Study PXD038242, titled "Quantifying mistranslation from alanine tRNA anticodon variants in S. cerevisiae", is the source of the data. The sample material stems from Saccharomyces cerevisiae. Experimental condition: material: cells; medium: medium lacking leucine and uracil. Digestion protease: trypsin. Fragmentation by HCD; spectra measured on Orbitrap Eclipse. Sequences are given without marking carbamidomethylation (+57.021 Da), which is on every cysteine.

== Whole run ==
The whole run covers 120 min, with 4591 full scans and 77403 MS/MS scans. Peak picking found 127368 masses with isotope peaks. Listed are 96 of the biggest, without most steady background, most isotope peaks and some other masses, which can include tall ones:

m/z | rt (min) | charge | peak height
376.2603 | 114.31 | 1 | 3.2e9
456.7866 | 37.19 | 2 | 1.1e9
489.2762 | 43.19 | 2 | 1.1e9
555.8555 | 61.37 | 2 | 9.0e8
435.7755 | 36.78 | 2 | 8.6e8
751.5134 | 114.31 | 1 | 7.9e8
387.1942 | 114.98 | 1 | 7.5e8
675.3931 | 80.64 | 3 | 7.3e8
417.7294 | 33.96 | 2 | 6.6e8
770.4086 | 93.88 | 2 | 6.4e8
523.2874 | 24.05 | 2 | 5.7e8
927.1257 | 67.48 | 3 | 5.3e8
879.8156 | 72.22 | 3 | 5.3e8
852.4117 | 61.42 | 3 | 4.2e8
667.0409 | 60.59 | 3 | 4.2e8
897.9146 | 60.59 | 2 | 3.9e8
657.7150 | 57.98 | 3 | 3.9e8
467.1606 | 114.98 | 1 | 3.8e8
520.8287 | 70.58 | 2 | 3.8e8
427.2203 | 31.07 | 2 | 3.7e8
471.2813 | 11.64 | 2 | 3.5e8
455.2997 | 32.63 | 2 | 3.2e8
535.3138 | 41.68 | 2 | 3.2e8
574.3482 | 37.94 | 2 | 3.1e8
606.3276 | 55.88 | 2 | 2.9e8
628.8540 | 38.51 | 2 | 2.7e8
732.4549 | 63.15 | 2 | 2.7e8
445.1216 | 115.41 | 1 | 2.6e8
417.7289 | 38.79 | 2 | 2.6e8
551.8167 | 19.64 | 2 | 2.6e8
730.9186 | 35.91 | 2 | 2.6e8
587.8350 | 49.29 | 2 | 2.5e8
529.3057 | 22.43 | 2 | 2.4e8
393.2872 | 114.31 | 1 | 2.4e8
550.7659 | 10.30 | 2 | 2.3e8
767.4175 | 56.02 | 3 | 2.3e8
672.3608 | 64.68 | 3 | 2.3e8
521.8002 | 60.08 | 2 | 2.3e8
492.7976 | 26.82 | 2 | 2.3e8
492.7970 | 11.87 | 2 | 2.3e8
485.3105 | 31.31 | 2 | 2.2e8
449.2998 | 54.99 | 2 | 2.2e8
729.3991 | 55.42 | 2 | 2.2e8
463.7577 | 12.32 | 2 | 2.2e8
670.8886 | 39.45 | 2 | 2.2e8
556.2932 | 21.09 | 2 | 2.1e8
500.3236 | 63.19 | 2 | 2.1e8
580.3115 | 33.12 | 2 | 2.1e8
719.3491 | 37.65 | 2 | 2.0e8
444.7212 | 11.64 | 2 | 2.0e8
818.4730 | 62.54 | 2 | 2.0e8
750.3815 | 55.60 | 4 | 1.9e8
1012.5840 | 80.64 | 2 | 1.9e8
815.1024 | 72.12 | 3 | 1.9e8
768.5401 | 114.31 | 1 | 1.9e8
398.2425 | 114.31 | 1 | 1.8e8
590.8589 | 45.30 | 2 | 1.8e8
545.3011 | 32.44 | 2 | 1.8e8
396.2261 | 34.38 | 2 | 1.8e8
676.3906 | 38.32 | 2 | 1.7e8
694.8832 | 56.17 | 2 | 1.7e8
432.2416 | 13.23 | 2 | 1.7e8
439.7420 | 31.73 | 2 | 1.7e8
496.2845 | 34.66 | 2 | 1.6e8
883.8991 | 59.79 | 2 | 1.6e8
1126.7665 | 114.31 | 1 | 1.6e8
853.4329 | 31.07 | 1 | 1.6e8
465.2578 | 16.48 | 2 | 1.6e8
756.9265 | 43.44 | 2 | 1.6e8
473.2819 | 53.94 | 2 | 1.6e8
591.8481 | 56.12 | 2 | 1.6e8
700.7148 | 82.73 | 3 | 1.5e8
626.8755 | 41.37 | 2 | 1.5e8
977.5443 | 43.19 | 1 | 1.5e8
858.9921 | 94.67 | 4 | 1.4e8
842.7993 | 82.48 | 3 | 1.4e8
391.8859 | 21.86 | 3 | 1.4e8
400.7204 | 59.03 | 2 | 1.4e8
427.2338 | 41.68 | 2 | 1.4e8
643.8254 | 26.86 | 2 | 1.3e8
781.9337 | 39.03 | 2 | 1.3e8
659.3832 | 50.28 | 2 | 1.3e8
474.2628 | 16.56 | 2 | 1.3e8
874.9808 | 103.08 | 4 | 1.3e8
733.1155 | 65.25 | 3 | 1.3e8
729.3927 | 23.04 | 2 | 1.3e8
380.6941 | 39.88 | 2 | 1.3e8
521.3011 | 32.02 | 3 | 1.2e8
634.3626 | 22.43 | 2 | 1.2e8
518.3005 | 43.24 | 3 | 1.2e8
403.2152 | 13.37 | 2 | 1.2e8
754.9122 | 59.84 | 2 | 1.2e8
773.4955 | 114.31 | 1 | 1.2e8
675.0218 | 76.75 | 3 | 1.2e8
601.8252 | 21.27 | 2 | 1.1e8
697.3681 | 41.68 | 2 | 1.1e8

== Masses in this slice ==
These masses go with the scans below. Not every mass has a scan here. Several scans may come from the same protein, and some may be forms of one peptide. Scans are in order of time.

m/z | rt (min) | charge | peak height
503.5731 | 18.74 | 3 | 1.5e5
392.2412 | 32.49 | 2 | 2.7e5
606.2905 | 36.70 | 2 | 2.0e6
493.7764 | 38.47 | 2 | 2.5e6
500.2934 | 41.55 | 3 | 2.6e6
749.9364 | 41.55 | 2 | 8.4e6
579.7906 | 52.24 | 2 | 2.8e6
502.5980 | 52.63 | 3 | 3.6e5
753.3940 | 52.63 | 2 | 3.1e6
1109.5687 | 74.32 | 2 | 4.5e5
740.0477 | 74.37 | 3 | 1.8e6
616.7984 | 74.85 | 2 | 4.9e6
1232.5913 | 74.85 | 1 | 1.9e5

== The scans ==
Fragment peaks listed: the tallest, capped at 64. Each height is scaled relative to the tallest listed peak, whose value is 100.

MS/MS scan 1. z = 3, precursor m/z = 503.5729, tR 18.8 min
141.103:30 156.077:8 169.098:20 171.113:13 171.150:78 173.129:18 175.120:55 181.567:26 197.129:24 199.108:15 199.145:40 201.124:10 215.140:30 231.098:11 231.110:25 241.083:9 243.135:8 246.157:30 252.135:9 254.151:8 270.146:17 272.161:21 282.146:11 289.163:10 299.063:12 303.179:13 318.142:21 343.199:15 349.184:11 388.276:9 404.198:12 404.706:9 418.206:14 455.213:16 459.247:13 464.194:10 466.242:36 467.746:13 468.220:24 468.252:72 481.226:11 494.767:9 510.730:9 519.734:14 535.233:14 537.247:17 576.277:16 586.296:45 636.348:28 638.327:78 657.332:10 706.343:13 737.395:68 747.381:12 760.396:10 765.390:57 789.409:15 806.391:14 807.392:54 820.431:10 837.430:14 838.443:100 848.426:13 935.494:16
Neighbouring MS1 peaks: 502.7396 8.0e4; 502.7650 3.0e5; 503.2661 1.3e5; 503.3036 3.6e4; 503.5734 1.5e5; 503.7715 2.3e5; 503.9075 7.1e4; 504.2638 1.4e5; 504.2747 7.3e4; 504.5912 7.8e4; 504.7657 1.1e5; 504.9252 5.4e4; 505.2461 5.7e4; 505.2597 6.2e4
Plausible peptides:
* EEVLEGEHPQDAR (probable)
Annotated peaks: 175.120 y1 | 246.157 y2 | 586.296 y5 | 455.213 y8²⁺ | 519.734 y9²⁺ | 576.277 y10²⁺ | 241.083 b2-H2O | 231.098 a2

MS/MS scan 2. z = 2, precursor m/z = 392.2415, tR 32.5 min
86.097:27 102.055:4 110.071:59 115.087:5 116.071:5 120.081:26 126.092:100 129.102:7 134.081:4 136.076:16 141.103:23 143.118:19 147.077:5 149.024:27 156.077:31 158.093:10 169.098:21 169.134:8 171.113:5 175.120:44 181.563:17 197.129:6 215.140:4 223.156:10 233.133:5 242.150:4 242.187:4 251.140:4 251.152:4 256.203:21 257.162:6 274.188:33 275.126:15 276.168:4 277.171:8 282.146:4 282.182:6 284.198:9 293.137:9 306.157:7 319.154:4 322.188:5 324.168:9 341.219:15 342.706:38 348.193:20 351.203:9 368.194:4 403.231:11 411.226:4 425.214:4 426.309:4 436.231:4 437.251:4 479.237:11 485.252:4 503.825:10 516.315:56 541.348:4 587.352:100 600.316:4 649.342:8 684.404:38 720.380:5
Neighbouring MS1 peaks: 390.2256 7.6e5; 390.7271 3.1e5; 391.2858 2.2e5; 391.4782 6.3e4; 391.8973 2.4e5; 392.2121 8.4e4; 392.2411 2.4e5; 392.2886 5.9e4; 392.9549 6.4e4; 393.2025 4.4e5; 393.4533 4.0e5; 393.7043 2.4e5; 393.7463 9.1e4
Plausible peptides:
* VPALEVR (secure)
Annotated peaks: 175.120 y1 | 274.188 y2 | 403.231 y3 | 516.315 y4 | 587.352 y5 | 684.404 y6 | 342.706 y6²⁺ | 197.129 b2 | 158.093 y1-NH3 | 257.162 y2-NH3 | 169.134 a2 | 282.182 internal PAL | 411.226 internal PALE | 86.097 imm L/I | 102.055 imm E

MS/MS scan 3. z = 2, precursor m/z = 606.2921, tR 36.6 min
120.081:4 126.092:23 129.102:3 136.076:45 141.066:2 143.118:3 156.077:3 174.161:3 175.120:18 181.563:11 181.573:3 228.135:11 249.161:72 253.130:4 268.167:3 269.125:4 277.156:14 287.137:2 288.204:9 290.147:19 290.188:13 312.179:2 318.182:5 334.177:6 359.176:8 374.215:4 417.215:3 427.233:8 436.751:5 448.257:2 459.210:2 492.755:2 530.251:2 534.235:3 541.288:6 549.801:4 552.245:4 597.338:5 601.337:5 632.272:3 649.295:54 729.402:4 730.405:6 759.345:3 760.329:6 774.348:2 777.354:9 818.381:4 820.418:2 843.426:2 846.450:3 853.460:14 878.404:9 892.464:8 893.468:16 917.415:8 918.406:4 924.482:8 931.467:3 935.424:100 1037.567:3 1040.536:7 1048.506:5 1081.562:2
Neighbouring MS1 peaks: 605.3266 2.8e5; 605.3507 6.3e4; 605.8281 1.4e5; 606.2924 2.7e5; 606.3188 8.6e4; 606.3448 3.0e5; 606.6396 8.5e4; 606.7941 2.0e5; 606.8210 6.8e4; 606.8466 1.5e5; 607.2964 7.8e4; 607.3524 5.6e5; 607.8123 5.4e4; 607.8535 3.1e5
Plausible peptides:
* YIGTQPFDDR (secure)
Annotated peaks: 175.120 y1 | 290.147 y2 | 552.245 y4 | 649.295 y5 | 777.354 y6 | 878.404 y7 | 935.424 y8 | 1048.506 y9 | 277.156 b2 | 334.177 b3 | 534.235 y4-H2O | 632.272 y5-NH3 | 759.345 y6-H2O | 760.329 y6-NH3 | 917.415 y8-H2O | 918.406 y8-NH3 | 459.210 y8-H2O²⁺ | 417.215 b4-H2O | 249.161 a2 | 269.125 internal GTQ-H2O | 287.137 internal GTQ | 120.081 imm F | 136.076 imm Y

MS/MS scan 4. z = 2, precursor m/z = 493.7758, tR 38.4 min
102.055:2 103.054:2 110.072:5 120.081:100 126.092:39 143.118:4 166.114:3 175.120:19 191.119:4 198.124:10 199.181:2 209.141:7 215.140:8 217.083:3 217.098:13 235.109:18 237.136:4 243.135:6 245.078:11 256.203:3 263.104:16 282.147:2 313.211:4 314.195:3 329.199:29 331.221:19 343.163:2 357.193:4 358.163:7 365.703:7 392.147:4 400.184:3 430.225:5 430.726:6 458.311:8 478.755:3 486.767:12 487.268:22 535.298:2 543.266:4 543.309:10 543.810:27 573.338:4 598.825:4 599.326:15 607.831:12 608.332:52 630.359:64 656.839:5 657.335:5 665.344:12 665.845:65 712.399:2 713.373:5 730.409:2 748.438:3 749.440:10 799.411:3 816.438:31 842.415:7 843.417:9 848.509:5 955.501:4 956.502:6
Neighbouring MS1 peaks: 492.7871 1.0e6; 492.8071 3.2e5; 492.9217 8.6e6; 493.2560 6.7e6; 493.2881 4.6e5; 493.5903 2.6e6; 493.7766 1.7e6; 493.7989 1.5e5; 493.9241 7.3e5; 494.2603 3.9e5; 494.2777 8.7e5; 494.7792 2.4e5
Plausible peptides:
* K(+42.01)WGDK(+42.01)IR (probable)
Annotated peaks: 175.120 y1 | 458.311 y3 | 573.338 y4 | 630.359 y5 | 816.438 y6 | 357.193 b2 | 799.411 y6-NH3 | 143.118 a1 | 329.199 a2 | 343.163 internal GDK(+42.01) | 126.092 imm K(ac)-NH3

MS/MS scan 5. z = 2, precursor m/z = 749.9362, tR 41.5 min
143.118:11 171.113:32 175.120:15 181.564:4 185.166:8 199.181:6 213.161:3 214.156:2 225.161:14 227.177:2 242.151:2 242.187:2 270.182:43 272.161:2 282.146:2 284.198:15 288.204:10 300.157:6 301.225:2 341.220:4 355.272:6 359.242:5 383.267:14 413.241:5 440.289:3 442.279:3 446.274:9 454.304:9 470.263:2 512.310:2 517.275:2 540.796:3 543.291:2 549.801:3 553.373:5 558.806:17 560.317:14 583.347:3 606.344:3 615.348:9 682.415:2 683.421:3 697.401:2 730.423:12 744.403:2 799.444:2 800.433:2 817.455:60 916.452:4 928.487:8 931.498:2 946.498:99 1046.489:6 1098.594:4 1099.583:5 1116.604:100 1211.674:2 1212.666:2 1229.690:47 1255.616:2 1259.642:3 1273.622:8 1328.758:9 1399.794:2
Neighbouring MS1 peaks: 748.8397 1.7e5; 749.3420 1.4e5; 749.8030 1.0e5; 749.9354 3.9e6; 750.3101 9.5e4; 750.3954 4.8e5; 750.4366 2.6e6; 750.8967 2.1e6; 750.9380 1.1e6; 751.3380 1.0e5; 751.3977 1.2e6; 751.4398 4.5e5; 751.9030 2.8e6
Plausible peptides:
* VAVIK(+42.01)ESK(+42.01)NSAIR (probable)
Annotated peaks: 175.120 y1 | 288.204 y2 | 359.242 y3 | 446.274 y4 | 560.317 y5 | 730.423 y6 | 817.455 y7 | 946.498 y8 | 1116.604 y9 | 558.806 y9²⁺ | 1229.690 y10 | 615.348 y10²⁺ | 1328.758 y11 | 1399.794 y12 | 171.113 b2 | 270.182 b3 | 383.267 b4 | 553.373 b5 | 682.415 b6 | 1211.674 b11 | 606.344 b11²⁺ | 543.291 y5-NH3 | 799.444 y7-H2O | 800.433 y7-NH3 | 928.487 y8-H2O | 1098.594 y9-H2O | 1099.583 y9-NH3 | 549.801 y9-H2O²⁺ | 1212.666 y10-NH3 | 143.118 a2 | 242.187 a3 | 355.272 a4 | 185.166 internal VI-CO | 213.161 internal VI | 272.161 internal SAI | 282.146 internal K(+42.01)E-H2O | 284.198 internal IK(+42.01) | 300.157 internal K(+42.01)E | 413.241 internal IK(+42.01)E | 454.304 internal AVIK(+42.01) | 512.310 internal VIK(+42.01)E

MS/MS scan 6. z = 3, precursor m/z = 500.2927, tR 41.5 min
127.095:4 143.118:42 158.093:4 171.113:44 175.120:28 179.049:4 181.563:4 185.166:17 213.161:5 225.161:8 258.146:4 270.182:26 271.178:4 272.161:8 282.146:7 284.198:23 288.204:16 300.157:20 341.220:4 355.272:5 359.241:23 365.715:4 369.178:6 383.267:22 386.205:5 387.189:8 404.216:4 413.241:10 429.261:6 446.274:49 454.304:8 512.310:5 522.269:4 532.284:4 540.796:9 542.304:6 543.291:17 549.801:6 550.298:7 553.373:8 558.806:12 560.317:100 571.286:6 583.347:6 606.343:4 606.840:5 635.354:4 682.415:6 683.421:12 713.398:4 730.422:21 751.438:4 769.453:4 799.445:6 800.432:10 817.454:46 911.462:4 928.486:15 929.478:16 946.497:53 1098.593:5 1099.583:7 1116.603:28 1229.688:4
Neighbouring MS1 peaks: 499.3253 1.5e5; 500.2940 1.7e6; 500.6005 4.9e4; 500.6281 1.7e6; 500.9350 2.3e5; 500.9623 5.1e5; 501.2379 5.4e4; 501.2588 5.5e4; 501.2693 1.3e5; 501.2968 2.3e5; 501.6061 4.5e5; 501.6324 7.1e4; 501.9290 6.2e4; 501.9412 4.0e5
Same neutral mass as scan 5, at another charge and at about the same time. Shared peaks include that scan's y4, y5, y6, y7, y8, y9, y9²⁺ and y10.
Plausible peptides:
* VAVIK(+42.01)ESK(+42.01)NSAIR (probable)
Annotated peaks: 175.120 y1 | 288.204 y2 | 359.241 y3 | 446.274 y4 | 560.317 y5 | 730.422 y6 | 365.715 y6²⁺ | 817.454 y7 | 946.497 y8 | 1116.603 y9 | 558.806 y9²⁺ | 1229.688 y10 | 171.113 b2 | 270.182 b3 | 383.267 b4 | 553.373 b5 | 682.415 b6 | 769.453 b7 | 606.343 b11²⁺ | 158.093 y1-NH3 | 271.178 y2-NH3 | 542.304 y5-H2O | 543.291 y5-NH3 | 713.398 y6-NH3 | 799.445 y7-H2O | 800.432 y7-NH3 | 928.486 y8-H2O | 929.478 y8-NH3 | 1098.593 y9-H2O | 1099.583 y9-NH3 | 549.801 y9-H2O²⁺ | 550.298 y9-NH3²⁺ | 606.840 y10-NH3²⁺ | 751.438 b7-H2O | 143.118 a2 | 355.272 a4 | 185.166 internal VI-CO | 213.161 internal VI | 258.146 internal SK(+42.01) | 272.161 internal SAI | 282.146 internal K(+42.01)E-H2O | 284.198 internal IK(+42.01) | 300.157 internal K(+42.01)E | 369.178 internal K(+42.01)ES-H2O | 386.205 internal NSAI | 387.189 internal K(+42.01)ES | 413.241 internal IK(+42.01)E | 454.304 internal AVIK(+42.01) | 512.310 internal VIK(+42.01)E

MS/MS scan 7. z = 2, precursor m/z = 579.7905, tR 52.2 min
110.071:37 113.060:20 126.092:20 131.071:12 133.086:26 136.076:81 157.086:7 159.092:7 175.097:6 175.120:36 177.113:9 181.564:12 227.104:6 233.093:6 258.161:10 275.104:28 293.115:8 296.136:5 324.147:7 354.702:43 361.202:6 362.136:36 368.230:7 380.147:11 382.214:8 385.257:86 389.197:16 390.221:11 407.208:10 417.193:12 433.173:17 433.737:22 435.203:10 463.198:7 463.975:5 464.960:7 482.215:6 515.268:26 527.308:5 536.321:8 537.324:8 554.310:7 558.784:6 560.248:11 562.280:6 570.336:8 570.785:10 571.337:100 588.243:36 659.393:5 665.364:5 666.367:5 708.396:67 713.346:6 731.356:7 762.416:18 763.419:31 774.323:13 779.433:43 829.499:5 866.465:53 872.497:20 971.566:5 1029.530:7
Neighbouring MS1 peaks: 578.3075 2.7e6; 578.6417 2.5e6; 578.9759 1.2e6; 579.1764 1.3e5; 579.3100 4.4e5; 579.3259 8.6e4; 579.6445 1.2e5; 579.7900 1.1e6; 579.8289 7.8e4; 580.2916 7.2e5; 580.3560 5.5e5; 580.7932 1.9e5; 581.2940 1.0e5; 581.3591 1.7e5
Plausible peptides:
* (+42.01)-SYSAHWPLR (probable)
Annotated peaks: 175.120 y1 | 385.257 y3 | 571.337 y4 | 708.396 y5 | 354.702 y5²⁺ | 779.433 y6 | 390.221 y6²⁺ | 866.465 y7 | 433.737 y7²⁺ | 1029.530 y8 | 515.268 y8²⁺ | 293.115 b2 | 380.147 b3 | 588.243 b5 | 774.323 b6 | 368.230 y3-NH3 | 554.310 y4-NH3 | 275.104 b2-H2O | 362.136 b3-H2O | 433.173 b4-H2O | 560.248 a5 | 570.785 precursor-H2O²⁺ | 296.136 internal SAH | 324.147 internal HW | 482.215 internal SAHW | 110.071 imm H | 136.076 imm Y | 159.092 imm W

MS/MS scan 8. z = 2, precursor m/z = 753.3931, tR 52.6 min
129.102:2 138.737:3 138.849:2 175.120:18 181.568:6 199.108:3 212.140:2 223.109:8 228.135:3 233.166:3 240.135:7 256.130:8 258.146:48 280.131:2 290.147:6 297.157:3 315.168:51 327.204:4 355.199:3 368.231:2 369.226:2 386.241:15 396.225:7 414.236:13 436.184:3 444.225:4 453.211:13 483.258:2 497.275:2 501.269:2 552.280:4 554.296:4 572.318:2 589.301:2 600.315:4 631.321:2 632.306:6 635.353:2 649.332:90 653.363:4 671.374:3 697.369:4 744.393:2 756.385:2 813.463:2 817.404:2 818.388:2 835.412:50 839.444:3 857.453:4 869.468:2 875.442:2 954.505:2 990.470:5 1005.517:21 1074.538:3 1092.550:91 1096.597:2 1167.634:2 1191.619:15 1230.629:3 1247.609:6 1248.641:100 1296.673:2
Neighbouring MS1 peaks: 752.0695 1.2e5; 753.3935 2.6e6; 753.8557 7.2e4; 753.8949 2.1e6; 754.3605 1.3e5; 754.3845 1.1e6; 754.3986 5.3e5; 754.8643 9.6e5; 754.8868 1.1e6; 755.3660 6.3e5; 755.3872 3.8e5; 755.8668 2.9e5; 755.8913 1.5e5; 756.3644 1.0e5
Plausible peptides:
* SK(+42.01)GVSK(+42.01)WPVYDR (probable)
Annotated peaks: 175.120 y1 | 290.147 y2 | 453.211 y3 | 552.280 y4 | 649.332 y5 | 835.412 y6 | 1005.517 y7 | 1092.550 y8 | 1191.619 y9 | 1248.641 y10 | 258.146 b2 | 315.168 b3 | 414.236 b4 | 501.269 b5 | 671.374 b6 | 857.453 b7 | 954.505 b8 | 436.184 y3-NH3 | 631.321 y5-H2O | 632.306 y5-NH3 | 817.404 y6-H2O | 818.388 y6-NH3 | 1074.538 y8-H2O | 1230.629 y10-H2O | 240.135 b2-H2O | 297.157 b3-H2O | 396.225 b4-H2O | 483.258 b5-H2O | 653.363 b6-H2O | 839.444 b7-H2O | 600.315 b10-NH3²⁺ | 386.241 a4 | 744.393 precursor-H2O²⁺ | 228.135 internal K(+42.01)G | 327.204 internal K(+42.01)GV | 444.225 internal SK(+42.01)W

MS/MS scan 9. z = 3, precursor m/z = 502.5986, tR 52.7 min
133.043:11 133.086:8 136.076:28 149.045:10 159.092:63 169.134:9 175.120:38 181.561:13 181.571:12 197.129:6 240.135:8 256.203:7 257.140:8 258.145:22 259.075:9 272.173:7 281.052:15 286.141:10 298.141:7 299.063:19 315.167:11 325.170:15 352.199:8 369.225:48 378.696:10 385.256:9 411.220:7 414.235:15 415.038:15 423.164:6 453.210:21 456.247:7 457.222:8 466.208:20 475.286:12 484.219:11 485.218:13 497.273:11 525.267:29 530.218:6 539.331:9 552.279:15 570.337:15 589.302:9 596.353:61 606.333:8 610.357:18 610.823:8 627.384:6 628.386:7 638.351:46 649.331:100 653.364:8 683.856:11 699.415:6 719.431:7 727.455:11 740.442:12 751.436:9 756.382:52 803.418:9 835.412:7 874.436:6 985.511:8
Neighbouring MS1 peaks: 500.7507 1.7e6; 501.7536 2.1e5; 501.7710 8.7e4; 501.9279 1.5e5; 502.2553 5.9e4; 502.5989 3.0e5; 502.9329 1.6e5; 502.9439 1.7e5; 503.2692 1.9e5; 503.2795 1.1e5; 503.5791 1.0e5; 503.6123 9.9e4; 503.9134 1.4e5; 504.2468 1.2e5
The same neutral mass as scan 8, at another charge and at about the same time. Shared peaks include that scan's b2, b3, b4, y1, y3, y4, y5 and y6.
Plausible peptides:
* SK(+42.01)GVSK(+42.01)WPVYDR (probable)
Annotated peaks: 175.120 y1 | 453.210 y3 | 552.279 y4 | 649.331 y5 | 325.170 y5²⁺ | 835.412 y6 | 258.145 b2 | 315.167 b3 | 414.235 b4 | 240.135 b2-H2O | 298.141 b3-NH3 | 653.364 b6-H2O | 136.076 imm Y | 159.092 imm W

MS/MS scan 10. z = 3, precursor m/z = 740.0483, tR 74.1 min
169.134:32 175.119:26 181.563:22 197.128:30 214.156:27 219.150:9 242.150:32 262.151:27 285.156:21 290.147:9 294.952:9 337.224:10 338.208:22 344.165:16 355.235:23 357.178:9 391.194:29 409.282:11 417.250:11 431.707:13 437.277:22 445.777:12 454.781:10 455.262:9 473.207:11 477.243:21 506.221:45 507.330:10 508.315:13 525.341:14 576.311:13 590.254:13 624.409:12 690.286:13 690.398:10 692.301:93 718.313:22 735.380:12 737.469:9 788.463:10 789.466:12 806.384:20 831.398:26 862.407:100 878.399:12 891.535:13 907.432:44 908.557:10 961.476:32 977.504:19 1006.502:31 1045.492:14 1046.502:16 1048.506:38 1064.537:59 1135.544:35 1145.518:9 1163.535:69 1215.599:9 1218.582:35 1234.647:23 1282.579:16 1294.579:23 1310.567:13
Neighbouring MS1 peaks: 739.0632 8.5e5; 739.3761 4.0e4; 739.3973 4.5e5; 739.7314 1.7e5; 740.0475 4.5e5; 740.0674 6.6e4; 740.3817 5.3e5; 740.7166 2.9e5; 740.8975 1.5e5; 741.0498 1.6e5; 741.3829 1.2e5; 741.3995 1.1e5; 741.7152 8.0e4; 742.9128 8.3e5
Plausible peptides:
* VVYTVCPALK(+42.01)DVIQANDDR (probable)
Annotated peaks: 175.119 y1 | 290.147 y2 | 590.254 y5 | 718.313 y6 | 831.398 y7 | 1045.492 y9 | 1215.599 y10 | 1046.502 y9 iso1

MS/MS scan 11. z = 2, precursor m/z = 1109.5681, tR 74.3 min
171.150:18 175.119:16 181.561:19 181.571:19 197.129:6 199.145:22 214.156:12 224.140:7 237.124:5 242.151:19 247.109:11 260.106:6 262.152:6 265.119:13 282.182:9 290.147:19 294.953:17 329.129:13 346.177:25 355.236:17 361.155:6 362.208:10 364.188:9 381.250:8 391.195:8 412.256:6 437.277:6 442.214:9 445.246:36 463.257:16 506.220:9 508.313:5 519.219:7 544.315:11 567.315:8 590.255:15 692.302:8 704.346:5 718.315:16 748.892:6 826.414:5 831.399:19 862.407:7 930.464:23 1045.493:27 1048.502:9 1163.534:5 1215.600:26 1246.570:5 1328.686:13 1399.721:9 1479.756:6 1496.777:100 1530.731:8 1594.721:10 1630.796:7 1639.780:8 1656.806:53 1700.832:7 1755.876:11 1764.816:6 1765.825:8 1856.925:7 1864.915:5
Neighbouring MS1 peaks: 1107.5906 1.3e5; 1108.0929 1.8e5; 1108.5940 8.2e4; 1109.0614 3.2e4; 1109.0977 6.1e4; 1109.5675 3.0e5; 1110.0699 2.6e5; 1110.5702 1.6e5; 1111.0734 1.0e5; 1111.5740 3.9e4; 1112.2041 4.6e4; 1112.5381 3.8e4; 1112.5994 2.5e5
Same neutral mass as scan 10, at another charge and at about the same time. Shared peaks include that scan's y1, y2, y5, y6, y7, y9 and y10.
Plausible peptides:
* VVYTVCPALK(+42.01)DVIQANDDR (secure)
Annotated peaks: 175.119 y1 | 290.147 y2 | 519.219 y4 | 590.255 y5 | 718.315 y6 | 831.399 y7 | 930.464 y8 | 1045.493 y9 | 1215.600 y10 | 1328.686 y11 | 1399.721 y12 | 1496.777 y13 | 748.892 y13²⁺ | 1656.806 y14 | 1755.876 y15 | 1856.925 y16 | 199.145 b2 | 362.208 b3 | 463.257 b4 | 1479.756 y13-NH3 | 1639.780 y14-NH3 | 445.246 b4-H2O | 544.315 b5-H2O | 704.346 b6-H2O | 171.150 a2 | 214.156 internal IQ-CO | 237.124 internal YT-CO | 242.151 internal IQ | 247.109 internal YT-H2O | 260.106 internal VC | 265.119 internal YT | 282.182 internal PAL | 329.129 internal CPA | 346.177 internal VYT-H2O | 355.236 internal ALK(+42.01) | 361.155 internal TVC | 364.188 internal VYT | 412.256 internal VIQA | 442.214 internal CPAL | 567.315 internal PALK(+42.01)D

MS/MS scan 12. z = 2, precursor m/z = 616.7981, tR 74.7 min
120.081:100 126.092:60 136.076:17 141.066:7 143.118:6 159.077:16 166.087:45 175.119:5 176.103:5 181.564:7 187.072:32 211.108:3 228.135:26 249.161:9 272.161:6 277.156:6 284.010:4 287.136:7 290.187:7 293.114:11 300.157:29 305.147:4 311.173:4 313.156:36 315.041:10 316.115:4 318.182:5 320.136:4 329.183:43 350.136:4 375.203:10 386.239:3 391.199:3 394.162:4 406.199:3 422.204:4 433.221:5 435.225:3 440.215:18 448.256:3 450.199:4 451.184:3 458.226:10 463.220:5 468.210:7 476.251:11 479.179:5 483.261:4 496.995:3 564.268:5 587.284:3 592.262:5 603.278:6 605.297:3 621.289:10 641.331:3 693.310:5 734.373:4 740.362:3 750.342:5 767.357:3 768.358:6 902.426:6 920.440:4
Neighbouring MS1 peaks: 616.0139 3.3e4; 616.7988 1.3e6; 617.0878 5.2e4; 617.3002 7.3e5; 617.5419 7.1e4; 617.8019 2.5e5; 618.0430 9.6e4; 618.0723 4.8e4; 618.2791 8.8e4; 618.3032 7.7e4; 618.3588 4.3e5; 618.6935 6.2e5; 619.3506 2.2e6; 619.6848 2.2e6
Plausible peptides:
* GEIYETGK(+42.01)FF (secure)
Annotated peaks: 166.087 y1 | 313.156 y2 | 483.261 y3 | 641.331 y5 | 187.072 b2 | 300.157 b3 | 463.220 b4 | 592.262 b5 | 693.310 b6 | 920.440 b8 | 902.426 b8-H2O | 159.077 a2 | 272.161 a3 | 435.225 a4 | 564.268 a5 | 228.135 internal GK(+42.01) | 249.161 internal IY-CO | 277.156 internal IY | 290.187 internal K(+42.01)F-CO | 293.114 internal YE | 311.173 internal TGK(+42.01)-H2O | 318.182 internal K(+42.01)F | 329.183 internal TGK(+42.01) | 375.203 internal GK(+42.01)F | 394.162 internal YET | 406.199 internal EIY | 451.184 internal YETG | 458.226 internal ETGK(+42.01) | 476.251 internal TGK(+42.01)F | 120.081 imm F | 126.092 imm K(ac)-NH3 | 136.076 imm Y | 143.118 imm K(ac)

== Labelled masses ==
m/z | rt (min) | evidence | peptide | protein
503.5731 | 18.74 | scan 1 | EEVLEGEHPQDAR | BRR6
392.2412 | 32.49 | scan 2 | VPALEVR | BRR6
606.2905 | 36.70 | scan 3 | YIGTQPFDDR | OLE1
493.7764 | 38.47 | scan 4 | K(+42.01)WGDK(+42.01)IR | NCL1
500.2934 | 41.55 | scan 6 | VAVIK(+42.01)ESK(+42.01)NSAIR | OLE1
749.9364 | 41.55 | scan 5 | VAVIK(+42.01)ESK(+42.01)NSAIR | OLE1
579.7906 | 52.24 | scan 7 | (+42.01)-SYSAHWPLR | OLE1
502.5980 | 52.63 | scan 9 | SK(+42.01)GVSK(+42.01)WPVYDR | NCL1
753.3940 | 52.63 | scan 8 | SK(+42.01)GVSK(+42.01)WPVYDR | NCL1
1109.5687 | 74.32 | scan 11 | VVYTVCPALK(+42.01)DVIQANDDR | NCL1
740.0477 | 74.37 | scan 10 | VVYTVCPALK(+42.01)DVIQANDDR | NCL1
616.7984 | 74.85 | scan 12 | GEIYETGK(+42.01)FF | OLE1
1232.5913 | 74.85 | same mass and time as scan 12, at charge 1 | GEIYETGK(+42.01)FF | OLE1

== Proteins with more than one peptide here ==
- Scans 1 and 2: 2 peptides of Nucleus export protein BRR6 (BRR6, P53062). These scans cover residues 22-34 and 111-117 of its 197 residues.
- Scans 3, 5, 6, 7 and 12: 4 peptides of Acyl-CoA desaturase 1 (OLE1, P21147). These scans cover residues 168-176, 307-316, 483-495 and 501-510 of its 510 residues.
- Scans 4, 8, 9, 10 and 11: 3 peptides of Multisite-specific tRNA:(cytosine-C(5))-methyltransferase (NCL1, P38205). These scans cover residues 327-333, 347-358 and 499-517 of its 684 residues.